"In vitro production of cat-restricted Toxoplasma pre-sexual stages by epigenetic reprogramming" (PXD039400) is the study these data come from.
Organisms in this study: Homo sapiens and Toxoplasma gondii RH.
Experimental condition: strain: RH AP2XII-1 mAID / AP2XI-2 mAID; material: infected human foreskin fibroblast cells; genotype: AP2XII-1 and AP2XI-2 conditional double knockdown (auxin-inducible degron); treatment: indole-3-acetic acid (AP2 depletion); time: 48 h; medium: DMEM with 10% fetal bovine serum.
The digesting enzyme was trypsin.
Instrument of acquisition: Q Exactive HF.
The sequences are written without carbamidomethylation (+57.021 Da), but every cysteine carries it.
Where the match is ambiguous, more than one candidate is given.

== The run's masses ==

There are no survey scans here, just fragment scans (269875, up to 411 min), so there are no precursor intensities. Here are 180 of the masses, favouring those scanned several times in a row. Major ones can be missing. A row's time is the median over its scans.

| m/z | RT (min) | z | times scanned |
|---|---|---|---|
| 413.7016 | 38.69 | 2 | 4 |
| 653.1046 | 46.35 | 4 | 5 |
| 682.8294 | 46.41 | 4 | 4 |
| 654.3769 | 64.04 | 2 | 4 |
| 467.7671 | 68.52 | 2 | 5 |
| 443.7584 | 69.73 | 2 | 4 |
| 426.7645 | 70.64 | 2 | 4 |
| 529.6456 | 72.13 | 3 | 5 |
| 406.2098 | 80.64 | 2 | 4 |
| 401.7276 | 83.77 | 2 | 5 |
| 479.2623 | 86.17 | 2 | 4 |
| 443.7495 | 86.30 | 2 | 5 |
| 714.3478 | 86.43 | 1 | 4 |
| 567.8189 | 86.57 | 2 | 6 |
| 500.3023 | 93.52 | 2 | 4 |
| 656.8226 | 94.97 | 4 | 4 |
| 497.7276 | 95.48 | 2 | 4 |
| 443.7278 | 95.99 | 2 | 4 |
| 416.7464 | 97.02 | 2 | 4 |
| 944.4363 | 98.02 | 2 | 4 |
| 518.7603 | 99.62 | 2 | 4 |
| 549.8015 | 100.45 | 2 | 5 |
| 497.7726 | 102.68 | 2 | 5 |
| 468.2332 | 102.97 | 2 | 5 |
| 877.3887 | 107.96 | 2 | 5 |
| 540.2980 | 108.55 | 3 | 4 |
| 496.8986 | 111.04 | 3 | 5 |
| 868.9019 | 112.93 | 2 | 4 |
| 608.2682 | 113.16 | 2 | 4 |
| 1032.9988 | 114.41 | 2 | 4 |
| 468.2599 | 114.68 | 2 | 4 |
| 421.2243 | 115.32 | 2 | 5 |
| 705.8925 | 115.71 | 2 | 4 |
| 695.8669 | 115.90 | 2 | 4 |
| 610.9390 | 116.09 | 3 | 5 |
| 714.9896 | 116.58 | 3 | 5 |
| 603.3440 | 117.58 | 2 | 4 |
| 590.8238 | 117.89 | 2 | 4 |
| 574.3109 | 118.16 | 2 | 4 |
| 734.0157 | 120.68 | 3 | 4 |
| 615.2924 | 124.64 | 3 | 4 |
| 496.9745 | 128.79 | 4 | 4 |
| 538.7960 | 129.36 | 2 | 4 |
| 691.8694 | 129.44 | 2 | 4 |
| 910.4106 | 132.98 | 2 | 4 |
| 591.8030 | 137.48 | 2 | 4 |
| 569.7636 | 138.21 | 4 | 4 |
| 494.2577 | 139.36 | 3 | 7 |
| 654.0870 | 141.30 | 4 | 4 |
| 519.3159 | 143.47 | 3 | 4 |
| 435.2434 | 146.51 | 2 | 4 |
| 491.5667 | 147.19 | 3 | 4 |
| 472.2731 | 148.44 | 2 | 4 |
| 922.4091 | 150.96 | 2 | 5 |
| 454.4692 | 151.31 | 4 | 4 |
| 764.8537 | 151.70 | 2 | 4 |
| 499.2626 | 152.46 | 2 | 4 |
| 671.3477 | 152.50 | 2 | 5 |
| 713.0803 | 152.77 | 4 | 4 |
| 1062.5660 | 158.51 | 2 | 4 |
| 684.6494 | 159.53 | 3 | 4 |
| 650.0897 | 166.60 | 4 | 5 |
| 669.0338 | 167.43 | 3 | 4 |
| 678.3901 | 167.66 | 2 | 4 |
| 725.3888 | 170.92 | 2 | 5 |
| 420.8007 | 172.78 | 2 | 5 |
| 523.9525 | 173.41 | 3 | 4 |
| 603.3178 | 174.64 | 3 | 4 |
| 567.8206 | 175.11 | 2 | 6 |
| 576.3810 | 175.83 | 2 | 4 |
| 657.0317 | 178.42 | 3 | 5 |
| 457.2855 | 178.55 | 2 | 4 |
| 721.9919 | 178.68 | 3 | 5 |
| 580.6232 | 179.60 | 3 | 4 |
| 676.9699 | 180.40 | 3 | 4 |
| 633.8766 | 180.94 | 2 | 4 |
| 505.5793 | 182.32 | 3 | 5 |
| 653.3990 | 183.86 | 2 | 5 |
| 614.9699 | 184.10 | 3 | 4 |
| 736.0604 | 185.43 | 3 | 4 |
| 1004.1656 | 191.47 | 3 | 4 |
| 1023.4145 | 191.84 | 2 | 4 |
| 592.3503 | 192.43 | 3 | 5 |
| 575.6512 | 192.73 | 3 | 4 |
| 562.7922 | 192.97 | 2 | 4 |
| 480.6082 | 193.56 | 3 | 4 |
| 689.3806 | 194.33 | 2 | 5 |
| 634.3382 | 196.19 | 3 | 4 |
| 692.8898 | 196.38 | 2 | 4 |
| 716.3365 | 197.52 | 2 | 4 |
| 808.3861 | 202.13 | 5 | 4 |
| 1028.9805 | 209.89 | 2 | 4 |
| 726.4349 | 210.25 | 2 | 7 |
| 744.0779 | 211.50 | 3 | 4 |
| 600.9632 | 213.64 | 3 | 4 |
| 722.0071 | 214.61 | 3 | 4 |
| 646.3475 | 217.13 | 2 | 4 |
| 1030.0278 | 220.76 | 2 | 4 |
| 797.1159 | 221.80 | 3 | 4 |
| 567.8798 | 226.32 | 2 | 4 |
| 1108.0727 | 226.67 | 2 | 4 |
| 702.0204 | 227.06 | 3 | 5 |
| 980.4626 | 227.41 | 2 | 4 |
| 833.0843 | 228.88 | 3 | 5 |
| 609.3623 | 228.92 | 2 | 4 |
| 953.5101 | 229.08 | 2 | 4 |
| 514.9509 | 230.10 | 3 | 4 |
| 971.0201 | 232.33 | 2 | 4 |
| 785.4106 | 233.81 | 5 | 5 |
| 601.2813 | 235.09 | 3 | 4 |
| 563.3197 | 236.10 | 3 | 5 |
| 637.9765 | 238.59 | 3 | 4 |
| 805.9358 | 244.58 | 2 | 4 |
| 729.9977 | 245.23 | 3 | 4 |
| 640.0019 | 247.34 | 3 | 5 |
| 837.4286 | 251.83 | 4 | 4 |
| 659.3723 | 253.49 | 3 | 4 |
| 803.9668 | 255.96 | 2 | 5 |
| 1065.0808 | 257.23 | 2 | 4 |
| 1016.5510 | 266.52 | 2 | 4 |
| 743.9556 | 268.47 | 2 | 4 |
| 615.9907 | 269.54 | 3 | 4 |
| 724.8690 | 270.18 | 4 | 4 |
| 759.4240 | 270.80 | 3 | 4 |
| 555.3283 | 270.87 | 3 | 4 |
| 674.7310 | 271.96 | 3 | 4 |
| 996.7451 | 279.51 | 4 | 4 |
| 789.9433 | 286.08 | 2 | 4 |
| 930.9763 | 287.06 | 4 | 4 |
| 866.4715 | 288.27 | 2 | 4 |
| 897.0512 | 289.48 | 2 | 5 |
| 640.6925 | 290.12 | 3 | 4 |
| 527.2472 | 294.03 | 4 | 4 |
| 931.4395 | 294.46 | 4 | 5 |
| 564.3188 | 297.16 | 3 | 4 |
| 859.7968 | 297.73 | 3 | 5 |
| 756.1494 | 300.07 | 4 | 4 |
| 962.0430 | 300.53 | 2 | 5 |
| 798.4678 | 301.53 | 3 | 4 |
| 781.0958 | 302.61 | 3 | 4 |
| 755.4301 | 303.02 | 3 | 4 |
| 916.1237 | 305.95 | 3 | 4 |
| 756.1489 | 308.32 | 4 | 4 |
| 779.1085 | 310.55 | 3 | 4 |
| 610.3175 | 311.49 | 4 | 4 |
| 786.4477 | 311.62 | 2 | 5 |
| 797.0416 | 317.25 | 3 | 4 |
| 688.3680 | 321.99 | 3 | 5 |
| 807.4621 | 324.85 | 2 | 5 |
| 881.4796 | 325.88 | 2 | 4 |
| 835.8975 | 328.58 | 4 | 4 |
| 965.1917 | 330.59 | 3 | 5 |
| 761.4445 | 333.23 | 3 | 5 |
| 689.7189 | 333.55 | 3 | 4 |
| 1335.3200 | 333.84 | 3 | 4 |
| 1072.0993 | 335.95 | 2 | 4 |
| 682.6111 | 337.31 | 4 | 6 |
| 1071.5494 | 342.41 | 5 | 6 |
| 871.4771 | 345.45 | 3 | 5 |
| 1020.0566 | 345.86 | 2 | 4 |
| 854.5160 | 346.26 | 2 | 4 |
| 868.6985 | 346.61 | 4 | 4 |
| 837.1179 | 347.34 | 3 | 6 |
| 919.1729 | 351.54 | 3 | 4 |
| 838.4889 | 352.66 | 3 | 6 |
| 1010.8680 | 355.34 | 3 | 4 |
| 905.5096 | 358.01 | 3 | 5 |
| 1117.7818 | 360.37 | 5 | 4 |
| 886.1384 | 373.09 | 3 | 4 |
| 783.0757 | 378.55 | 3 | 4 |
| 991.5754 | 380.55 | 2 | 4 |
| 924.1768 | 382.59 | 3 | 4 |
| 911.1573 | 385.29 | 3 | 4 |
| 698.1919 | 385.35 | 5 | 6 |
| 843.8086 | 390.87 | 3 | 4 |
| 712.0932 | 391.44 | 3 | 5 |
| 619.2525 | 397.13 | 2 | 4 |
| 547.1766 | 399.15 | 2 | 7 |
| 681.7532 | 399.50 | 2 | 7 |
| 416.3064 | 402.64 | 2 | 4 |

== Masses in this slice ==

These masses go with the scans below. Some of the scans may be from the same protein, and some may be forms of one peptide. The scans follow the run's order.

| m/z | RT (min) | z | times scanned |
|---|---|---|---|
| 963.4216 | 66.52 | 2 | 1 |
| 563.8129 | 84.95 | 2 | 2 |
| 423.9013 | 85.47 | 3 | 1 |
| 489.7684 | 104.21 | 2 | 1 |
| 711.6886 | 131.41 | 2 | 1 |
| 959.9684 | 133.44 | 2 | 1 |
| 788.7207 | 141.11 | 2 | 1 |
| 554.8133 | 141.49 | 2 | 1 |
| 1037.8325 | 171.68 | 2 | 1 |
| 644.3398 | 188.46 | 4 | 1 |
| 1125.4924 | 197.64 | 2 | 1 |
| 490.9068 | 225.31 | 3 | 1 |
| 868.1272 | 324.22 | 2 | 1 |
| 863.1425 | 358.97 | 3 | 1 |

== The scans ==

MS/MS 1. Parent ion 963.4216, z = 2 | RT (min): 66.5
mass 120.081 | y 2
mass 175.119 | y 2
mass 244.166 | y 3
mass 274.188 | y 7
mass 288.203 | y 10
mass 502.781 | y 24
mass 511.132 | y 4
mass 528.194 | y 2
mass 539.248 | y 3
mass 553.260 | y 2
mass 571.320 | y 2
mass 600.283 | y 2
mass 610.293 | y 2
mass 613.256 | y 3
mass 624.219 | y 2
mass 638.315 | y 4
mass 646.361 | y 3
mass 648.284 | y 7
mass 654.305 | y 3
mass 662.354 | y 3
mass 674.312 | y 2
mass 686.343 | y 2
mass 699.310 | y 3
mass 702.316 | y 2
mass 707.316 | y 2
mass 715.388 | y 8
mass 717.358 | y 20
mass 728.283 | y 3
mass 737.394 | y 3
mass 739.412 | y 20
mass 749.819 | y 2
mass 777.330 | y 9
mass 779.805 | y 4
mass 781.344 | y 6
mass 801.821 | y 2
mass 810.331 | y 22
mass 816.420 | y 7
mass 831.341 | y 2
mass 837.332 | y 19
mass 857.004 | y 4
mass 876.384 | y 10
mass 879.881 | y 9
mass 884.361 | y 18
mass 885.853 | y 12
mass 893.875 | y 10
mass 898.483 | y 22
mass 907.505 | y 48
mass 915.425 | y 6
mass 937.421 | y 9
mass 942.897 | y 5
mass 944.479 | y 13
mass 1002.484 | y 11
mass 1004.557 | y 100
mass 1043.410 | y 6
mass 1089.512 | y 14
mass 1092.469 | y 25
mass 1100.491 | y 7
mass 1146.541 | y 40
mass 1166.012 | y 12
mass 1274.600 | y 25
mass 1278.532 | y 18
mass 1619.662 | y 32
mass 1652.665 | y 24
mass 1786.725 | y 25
What each peak is: 648.28: y_5+; 777.33: y_6+; 876.38: y_7+; 1092.47: y_9+; 1278.53: y_11+; 1619.66: y_14+; 810.33: y_14++; 702.32: b_7+; 831.34: b_8+; 801.82: y_14-NH3++; 674.31: a_7+; 120.08: imm(F)
Top hit: GVFPDEGESEVEDEEQK selected as M+3
Reliability: probable, 90%

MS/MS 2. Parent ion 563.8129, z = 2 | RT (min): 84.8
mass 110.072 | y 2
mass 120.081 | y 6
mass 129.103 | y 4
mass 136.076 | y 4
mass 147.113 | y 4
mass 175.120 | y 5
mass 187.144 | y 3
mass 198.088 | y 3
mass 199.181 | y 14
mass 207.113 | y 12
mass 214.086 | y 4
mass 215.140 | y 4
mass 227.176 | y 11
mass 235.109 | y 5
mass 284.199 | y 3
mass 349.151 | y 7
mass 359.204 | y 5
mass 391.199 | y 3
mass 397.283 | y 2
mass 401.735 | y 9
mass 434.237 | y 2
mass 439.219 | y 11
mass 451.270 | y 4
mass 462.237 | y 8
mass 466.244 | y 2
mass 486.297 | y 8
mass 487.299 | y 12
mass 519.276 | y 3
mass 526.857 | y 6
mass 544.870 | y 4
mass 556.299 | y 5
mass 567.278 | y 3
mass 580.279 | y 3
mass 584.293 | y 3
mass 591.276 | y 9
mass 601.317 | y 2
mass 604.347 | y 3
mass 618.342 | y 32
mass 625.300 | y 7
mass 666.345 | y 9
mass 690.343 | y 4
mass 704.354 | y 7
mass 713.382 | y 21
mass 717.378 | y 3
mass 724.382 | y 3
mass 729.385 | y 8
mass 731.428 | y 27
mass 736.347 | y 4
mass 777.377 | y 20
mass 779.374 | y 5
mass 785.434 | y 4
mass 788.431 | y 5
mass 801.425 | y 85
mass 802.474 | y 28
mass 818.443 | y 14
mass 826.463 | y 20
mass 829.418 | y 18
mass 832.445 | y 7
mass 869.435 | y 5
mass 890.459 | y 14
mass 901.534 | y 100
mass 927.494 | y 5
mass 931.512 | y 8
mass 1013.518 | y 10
What each peak is: 147.11: y_1+; 439.22: y_3+; 666.35: y_5+; 829.42: y_6+; 227.18: b_2+; 129.10: y_1-H2O+; 199.18: a_2+; 136.08: imm(Y)
Top hit: LLAYNIYEK
Reliability: probable, 90%

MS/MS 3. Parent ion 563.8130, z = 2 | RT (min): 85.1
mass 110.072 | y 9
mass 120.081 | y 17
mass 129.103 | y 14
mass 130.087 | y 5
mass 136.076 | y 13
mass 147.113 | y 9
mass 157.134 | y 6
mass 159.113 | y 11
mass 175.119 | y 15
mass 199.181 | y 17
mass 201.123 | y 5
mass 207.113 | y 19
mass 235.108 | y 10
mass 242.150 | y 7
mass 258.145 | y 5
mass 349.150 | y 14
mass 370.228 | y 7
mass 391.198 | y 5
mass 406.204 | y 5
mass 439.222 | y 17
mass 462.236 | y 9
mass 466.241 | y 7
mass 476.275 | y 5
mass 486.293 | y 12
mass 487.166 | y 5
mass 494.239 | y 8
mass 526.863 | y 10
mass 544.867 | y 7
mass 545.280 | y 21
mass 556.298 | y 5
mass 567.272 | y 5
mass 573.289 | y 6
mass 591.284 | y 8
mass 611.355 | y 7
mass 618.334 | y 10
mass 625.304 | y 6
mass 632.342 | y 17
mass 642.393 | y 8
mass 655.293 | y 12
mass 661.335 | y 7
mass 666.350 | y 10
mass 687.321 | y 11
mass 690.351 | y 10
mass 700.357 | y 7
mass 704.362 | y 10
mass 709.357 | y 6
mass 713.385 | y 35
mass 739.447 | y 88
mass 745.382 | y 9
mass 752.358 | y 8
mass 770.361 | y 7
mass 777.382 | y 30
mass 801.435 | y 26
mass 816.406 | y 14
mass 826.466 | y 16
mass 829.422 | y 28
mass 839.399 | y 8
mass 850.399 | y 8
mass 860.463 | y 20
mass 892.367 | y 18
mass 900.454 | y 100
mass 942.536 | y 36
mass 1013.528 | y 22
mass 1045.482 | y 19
The same precursor as scan 2 and at about the same time. Shared peaks include scan 2's y_1+, y_3+, y_5+ and y_6+.
What each peak is: 147.11: y_1+; 439.22: y_3+; 666.35: y_5+; 829.42: y_6+; 900.45: y_7+; 1013.53: y_8+; 129.10: y_1-H2O+; 130.09: y_1-NH3+; 258.15: y_2-H2O+; 406.20: y_6-H2O++; 199.18: a_2+; 349.15: AYN internal; 391.20: YNI internal; 462.24: LAYN internal; 136.08: imm(Y)
Top hit: LLAYNIYEK
Reliability: confident, 99%

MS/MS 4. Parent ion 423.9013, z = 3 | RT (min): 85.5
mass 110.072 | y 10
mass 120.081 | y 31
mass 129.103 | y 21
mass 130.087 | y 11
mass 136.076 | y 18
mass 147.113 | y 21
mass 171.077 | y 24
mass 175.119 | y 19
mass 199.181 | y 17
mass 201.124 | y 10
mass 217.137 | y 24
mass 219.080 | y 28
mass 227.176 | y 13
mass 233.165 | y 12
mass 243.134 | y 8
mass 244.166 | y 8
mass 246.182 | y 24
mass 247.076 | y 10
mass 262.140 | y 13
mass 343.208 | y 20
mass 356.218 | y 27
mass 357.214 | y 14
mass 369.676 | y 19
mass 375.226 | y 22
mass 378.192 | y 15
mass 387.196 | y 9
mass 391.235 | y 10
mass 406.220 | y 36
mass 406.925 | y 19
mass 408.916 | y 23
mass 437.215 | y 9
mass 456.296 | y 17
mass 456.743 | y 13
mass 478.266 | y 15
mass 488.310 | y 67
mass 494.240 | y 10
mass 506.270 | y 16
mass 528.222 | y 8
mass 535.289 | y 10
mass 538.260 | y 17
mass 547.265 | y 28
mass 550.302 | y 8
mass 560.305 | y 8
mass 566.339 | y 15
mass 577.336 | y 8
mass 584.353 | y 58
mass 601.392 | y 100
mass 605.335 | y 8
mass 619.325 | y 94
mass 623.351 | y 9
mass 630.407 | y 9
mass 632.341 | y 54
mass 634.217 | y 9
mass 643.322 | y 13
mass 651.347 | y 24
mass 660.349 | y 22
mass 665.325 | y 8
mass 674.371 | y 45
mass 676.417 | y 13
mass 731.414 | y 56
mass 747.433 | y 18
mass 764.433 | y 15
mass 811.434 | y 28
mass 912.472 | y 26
What each peak is: 147.11: y_1+; 262.14: y_2+; 375.23: y_3+; 488.31: y_4+; 674.37: y_6+; 811.43: y_7+; 406.22: y_7++; 912.47: y_8+; 456.74: y_8++; 129.10: y_1-H2O+; 130.09: y_1-NH3+; 357.21: y_3-H2O+; 217.14: a_2+; 437.22: HADL internal; 110.07: imm(H)
Top hit: MLLTHADLIDK
Reliability: confident, 99%

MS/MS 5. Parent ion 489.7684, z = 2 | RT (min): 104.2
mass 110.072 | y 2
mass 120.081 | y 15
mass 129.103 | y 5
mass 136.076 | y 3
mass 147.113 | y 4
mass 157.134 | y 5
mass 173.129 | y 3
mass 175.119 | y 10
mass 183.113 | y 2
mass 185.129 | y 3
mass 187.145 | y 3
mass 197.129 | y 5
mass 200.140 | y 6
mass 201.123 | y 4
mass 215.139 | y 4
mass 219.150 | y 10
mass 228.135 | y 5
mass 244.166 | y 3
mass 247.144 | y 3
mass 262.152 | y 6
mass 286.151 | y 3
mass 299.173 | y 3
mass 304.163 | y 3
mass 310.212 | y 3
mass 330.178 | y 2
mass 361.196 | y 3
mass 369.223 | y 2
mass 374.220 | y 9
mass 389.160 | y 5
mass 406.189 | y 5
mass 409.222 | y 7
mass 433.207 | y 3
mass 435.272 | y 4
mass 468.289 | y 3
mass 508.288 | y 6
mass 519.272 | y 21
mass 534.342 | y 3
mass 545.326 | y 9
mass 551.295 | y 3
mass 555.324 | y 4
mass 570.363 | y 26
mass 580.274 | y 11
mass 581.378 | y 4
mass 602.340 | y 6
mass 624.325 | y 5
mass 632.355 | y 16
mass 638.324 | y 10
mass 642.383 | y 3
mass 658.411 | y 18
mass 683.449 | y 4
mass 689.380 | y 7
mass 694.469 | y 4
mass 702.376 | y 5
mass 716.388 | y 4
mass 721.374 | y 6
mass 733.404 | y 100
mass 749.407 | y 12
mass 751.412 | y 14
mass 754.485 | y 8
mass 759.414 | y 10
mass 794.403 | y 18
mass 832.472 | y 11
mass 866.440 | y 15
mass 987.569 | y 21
What each peak is: 175.12: y_1+; 304.16: y_2+; 433.21: y_3+; 580.27: y_4+; 794.40: y_6+; 185.13: b_2+; 286.15: y_2-H2O+; 157.13: a_2+; 120.08: imm(F)
Top hit: ALTLFEER
Reliability: likely, 75%
Likely co-fragmented peptide: FVTLLCAR (2+, m/z 490.27): 247.14: b_2+; 406.19: y_3+; 519.27: y_4+; 632.36: y_5+; 733.40: y_6+; 832.47: y_7+

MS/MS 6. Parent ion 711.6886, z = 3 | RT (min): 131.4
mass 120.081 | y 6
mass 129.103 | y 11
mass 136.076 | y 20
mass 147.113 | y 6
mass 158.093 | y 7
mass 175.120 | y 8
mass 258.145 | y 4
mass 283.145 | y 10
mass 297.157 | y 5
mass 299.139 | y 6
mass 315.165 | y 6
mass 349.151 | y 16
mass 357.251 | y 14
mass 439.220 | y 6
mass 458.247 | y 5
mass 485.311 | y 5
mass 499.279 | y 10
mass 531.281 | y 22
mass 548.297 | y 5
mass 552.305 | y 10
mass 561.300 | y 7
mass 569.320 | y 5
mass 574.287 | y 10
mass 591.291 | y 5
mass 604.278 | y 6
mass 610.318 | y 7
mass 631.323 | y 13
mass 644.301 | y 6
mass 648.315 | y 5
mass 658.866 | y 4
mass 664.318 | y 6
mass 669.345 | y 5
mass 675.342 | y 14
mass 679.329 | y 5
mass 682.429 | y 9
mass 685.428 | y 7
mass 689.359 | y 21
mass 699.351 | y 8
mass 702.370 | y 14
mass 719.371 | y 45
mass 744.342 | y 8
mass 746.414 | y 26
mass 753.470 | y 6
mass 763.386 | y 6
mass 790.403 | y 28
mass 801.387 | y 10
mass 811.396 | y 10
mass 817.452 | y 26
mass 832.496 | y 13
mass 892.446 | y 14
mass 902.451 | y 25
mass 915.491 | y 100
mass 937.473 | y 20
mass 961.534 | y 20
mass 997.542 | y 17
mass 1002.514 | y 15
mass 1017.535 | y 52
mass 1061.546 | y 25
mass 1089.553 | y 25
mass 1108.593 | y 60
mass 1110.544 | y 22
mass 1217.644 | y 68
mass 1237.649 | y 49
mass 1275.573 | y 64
What each peak is: 175.12: y_1+; 561.30: y_5+; 719.37: y_7+; 915.49: y_9+; 458.25: y_9++; 1002.51: y_10+; 1089.55: y_11+; 158.09: y_1-NH3+
Top hit: VLCEELSAAASSPVSAGLESR
Reliability: probable, 90%

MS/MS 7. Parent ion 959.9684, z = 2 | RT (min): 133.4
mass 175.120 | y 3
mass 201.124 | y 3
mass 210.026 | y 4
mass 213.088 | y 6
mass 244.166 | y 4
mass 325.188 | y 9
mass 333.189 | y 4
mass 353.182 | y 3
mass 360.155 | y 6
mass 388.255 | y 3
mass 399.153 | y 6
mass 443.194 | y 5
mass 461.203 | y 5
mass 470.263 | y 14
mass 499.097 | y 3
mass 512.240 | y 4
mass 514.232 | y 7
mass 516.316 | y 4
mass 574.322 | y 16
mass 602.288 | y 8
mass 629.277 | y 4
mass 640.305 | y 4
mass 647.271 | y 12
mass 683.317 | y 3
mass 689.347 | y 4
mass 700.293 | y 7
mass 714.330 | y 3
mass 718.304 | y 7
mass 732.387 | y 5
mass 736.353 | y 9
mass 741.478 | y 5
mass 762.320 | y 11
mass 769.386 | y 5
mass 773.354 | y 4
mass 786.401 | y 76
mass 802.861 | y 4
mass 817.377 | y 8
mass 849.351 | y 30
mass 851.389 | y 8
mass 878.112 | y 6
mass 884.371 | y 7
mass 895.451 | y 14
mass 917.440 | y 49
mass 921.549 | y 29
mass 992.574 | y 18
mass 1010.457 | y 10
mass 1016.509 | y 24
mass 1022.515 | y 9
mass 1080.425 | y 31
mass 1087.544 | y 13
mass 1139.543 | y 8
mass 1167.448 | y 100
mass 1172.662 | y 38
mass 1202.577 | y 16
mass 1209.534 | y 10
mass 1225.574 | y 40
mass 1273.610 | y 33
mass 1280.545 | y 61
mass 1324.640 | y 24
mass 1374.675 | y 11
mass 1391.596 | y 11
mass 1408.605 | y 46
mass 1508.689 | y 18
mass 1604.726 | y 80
What each peak is: 175.12: y_1+; 333.19: y_3+; 602.29: y_6+; 762.32: y_7+; 849.35: y_8+; 1080.43: y_10+; 1167.45: y_11+; 1280.55: y_12+; 1408.61: y_13+; 1604.73: y_15+; 802.86: y_15++; 201.12: b_2+; 325.19: PVQ internal
Top hit: SLLPVQLSCASCGPDASR selected as M+1
Reliability: confident, 99%

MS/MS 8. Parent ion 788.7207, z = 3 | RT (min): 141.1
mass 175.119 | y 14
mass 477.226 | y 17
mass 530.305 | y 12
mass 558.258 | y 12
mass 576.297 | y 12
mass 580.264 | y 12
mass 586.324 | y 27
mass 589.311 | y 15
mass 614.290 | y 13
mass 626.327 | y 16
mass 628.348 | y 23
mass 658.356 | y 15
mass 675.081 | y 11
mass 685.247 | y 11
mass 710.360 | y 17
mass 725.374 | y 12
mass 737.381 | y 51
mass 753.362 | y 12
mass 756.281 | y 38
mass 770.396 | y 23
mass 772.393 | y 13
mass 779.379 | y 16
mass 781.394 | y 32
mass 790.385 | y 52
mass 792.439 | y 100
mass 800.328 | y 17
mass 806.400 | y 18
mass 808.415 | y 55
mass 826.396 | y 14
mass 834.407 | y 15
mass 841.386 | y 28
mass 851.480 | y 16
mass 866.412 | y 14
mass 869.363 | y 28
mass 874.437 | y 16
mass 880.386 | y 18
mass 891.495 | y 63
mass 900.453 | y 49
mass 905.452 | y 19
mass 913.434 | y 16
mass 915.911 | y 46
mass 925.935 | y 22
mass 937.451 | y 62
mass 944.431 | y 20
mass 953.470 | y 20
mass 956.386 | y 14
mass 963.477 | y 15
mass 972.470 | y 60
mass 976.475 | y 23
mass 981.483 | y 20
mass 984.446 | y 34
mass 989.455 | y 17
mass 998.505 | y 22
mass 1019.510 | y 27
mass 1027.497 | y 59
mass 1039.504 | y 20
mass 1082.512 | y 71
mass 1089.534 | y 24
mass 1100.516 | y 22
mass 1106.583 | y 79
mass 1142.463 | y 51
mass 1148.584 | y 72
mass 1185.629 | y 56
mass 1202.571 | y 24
What each peak is: 175.12: y_1+; 477.23: y_4+; 737.38: y_6+; 808.42: y_7+; 937.45: y_8+; 925.94: y_17++; 1027.50: b_10+; 614.29: b_12++; 753.36: y_14-NH3++
Top hit: LSPTNGRDDALSAQEAFLAACR selected as M+1
Reliability: likely, 75%
Close rivals: LSPTN[+0.9840]GRDDALSAQEAFLAACR - unlikely, 10%

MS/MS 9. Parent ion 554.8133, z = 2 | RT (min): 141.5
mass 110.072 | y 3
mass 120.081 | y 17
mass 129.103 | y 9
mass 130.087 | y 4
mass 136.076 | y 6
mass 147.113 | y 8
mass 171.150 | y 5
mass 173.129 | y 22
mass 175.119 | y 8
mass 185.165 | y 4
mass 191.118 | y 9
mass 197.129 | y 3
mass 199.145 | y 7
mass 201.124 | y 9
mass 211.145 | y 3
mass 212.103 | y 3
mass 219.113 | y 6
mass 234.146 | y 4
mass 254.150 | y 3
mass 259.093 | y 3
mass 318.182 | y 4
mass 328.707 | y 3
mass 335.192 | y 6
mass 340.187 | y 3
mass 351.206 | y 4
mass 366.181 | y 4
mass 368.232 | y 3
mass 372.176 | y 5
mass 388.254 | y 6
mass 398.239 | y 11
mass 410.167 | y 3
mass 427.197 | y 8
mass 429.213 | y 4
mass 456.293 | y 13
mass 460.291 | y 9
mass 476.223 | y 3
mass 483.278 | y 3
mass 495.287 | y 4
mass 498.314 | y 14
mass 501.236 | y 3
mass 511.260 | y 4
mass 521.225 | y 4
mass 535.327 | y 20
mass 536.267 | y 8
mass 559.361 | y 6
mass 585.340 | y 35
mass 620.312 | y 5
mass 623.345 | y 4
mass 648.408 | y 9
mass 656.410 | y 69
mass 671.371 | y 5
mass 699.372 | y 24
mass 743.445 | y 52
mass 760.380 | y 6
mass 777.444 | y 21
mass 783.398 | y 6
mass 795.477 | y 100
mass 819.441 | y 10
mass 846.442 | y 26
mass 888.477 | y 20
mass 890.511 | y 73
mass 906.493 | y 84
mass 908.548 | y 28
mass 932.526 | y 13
What each peak is: 175.12: y_1+; 460.29: y_4+; 559.36: y_5+; 656.41: y_6+; 328.71: y_6++; 743.45: y_7+; 890.51: y_8+; 219.11: b_2+; 366.18: b_3+; 191.12: a_2+; 120.08: imm(F)
Top hit: AFFSPVLTAR
Reliability: confident, 99%

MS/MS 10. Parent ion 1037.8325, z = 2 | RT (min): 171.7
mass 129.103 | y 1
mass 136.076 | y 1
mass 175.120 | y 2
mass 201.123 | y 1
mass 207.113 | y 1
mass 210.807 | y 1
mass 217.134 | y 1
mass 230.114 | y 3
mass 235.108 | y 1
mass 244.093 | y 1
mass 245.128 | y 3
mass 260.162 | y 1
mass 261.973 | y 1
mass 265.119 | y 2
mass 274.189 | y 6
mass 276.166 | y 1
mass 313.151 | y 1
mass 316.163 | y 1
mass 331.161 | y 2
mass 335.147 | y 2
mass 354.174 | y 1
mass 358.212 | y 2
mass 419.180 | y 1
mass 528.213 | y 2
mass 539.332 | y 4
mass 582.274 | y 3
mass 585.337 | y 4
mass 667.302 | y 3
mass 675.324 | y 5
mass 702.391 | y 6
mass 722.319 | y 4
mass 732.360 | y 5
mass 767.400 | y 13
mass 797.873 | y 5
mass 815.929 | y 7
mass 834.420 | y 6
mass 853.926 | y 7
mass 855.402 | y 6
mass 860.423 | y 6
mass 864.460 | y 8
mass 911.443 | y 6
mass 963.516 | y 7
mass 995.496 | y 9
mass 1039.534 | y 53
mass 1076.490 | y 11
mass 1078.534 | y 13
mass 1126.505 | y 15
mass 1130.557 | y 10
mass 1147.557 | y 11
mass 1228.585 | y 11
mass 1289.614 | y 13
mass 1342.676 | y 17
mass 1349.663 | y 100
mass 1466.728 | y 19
What each peak is: none
Top hit: not identified

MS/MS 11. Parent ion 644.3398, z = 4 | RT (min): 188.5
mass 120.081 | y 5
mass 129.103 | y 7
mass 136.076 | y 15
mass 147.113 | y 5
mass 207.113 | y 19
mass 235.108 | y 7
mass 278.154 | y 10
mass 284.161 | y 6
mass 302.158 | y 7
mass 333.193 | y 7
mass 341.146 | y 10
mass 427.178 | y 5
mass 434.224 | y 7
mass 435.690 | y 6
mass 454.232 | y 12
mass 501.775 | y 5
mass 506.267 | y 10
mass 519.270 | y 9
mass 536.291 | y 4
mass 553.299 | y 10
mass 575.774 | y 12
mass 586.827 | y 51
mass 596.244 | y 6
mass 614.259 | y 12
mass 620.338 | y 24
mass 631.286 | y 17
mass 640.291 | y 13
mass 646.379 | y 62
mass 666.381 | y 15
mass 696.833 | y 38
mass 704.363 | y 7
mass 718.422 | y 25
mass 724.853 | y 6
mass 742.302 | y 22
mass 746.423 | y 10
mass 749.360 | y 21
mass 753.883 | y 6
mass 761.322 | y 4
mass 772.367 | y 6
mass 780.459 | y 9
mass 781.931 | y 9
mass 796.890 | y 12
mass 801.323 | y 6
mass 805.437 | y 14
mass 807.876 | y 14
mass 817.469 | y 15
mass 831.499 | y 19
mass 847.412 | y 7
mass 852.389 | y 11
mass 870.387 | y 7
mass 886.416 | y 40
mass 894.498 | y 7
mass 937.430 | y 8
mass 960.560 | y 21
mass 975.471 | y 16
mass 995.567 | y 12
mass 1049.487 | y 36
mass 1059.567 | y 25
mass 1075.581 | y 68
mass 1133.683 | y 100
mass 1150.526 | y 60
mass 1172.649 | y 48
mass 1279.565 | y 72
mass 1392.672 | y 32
What each peak is: 147.11: y_1+; 1133.68: y_9+; 817.47: y_14++; 614.26: b_7+; 742.30: b_8+; 870.39: b_9+; 435.69: b_9++; 129.10: y_1-H2O+; 596.24: b_7-H2O+; 427.18: b_9-NH3++; 120.08: imm(F)
Top hit: SSGHSGTQQAAETAKPLQFFLLQK
Reliability: probable, 90%
Likely co-fragmented peptide: IPDQLVILDMK (2+, m/z 642.87): 278.15: y_2+; 454.23: b_4+; 506.27: y_4+; 666.38: b_6+; 718.42: y_6+; 831.50: y_7+

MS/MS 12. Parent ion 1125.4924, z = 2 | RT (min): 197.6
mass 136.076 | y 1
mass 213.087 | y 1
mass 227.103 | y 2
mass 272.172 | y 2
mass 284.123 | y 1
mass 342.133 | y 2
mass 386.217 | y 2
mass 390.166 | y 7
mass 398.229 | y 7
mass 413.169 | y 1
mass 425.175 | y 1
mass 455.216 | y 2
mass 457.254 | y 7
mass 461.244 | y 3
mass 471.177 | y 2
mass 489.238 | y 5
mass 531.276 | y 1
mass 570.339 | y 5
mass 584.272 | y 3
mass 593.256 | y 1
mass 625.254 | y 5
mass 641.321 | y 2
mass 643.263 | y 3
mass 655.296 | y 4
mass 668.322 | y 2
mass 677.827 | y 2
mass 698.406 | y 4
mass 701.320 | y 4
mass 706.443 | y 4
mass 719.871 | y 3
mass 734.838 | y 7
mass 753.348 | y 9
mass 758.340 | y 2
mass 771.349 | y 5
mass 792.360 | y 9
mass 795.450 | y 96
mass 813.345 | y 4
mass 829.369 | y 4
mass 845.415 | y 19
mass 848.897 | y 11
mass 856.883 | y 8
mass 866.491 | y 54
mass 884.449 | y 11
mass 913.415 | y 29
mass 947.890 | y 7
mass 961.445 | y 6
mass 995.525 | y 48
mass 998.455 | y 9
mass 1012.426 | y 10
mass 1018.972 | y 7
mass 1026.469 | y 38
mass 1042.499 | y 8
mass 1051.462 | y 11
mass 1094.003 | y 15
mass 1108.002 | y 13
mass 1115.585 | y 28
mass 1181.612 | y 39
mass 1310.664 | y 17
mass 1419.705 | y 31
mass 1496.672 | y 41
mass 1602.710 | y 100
What each peak is: none
Top hit: not identified

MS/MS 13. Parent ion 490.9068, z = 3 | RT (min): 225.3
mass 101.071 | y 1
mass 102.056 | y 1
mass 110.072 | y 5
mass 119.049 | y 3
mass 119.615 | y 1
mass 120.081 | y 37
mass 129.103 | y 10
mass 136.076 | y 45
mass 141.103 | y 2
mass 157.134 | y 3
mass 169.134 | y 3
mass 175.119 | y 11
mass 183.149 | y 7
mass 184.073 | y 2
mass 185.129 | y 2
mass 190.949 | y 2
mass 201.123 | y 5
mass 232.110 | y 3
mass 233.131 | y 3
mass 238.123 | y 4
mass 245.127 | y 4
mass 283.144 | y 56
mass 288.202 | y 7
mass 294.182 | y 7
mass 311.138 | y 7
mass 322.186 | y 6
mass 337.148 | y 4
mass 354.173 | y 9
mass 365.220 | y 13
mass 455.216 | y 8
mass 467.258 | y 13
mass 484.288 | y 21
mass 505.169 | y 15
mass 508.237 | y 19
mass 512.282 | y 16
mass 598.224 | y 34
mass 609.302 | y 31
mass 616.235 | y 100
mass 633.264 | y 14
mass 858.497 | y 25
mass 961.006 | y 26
What each peak is: none
Top hit: none found

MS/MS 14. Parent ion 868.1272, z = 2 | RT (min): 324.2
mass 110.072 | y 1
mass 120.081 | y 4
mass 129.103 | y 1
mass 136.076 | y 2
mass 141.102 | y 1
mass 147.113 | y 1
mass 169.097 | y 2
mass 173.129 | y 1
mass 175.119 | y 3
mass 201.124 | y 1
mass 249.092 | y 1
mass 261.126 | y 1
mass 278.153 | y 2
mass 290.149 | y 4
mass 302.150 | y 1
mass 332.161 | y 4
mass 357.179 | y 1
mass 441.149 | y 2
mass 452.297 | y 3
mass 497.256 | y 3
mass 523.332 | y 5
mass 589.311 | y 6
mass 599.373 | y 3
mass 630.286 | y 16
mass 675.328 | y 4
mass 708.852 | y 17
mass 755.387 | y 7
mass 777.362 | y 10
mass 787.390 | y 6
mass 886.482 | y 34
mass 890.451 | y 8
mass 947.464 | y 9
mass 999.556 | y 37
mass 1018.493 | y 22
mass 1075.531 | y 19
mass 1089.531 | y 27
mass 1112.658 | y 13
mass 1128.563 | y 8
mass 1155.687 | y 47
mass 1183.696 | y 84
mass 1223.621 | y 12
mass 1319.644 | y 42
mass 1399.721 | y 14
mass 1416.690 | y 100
What each peak is: none
Top hit: none found

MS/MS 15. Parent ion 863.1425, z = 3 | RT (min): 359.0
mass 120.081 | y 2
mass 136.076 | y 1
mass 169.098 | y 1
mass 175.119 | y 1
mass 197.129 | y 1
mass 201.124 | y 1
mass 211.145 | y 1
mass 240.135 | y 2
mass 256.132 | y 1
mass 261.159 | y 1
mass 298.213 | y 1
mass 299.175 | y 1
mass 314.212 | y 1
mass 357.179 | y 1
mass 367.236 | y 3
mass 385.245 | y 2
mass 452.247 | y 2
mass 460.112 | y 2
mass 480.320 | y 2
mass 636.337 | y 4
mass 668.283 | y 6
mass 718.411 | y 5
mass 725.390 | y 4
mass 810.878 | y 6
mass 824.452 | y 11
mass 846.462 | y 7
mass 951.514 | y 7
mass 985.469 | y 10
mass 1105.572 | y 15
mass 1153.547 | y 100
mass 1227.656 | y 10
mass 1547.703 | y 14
What each peak is: 175.12: y_1+; 668.28: y_5+; 985.47: y_8+; 1153.55: y_10+; 201.12: b_2+; 314.21: b_3+; 480.32: b_5-H2O+; 169.10: PA internal; 197.13: VP internal; 211.15: LP internal; 240.14: PAA internal; 298.21: LLA internal; 385.25: SLLA internal; 120.08: imm(F)
Top hit: LSLLALPPSLTASAVPAAFVFDACR
Reliability: probable, 90%

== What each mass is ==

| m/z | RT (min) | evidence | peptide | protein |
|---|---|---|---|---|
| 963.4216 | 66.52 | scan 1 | GVFPDEGESEVEDEEQK selected as M+3 | Armadillo/beta-catenin-like repeat-containing protein (B9QHR3) |
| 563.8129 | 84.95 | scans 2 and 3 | LLAYNIYEK | DNA-directed RNA polymerases I, II, and III subunit RPABC5 (B9PQA0) |
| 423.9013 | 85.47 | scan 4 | MLLTHADLIDK | DNA-directed RNA polymerases I, II, and III subunit RPABC5 (B9PQA0) |
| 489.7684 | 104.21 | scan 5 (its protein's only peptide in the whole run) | ALTLFEER (uncertain) | Uncharacterized protein (B9QE88), if the peptide is right (rests on one peptide) |
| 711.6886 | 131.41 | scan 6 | VLCEELSAAASSPVSAGLESR | Armadillo/beta-catenin-like repeat-containing protein (B9QHR3) |
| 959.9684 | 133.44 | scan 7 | SLLPVQLSCASCGPDASR selected as M+1 | Armadillo/beta-catenin-like repeat-containing protein (B9QHR3) |
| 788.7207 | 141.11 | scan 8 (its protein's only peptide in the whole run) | LSPTNGRDDALSAQEAFLAACR selected as M+1 (uncertain) | Uncharacterized protein (B9QE88) (rests on one peptide) |
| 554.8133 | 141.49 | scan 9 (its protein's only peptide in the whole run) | AFFSPVLTAR | Copper transport protein (A0A0F7UUT5) (rests on one peptide) |
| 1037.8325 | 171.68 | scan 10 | unknown | - |
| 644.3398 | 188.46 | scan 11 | SSGHSGTQQAAETAKPLQFFLLQK | Armadillo/beta-catenin-like repeat-containing protein (B9QHR3) |
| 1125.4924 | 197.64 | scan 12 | unknown | - |
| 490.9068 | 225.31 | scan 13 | unknown | - |
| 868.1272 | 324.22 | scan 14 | unknown | - |
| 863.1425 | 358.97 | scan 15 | LSLLALPPSLTASAVPAAFVFDACR | Armadillo/beta-catenin-like repeat-containing protein (B9QHR3) |

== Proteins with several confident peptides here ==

- Scans 1, 6, 7, 11 and 15: 5 peptides of Armadillo/beta-catenin-like repeat-containing protein (BN1205_054620, B9QHR3, Toxoplasma gondii). These scans cover residues 224-241, 644-664, 788-811, 858-882 and 1246-1262 of its 1297 residues.
- Scans 2, 3 and 4: 2 peptides of DNA-directed RNA polymerases I, II, and III subunit RPABC5 (BN1205_006950, B9PQA0, Toxoplasma gondii). These scans cover residues 48-67 of its 72 residues.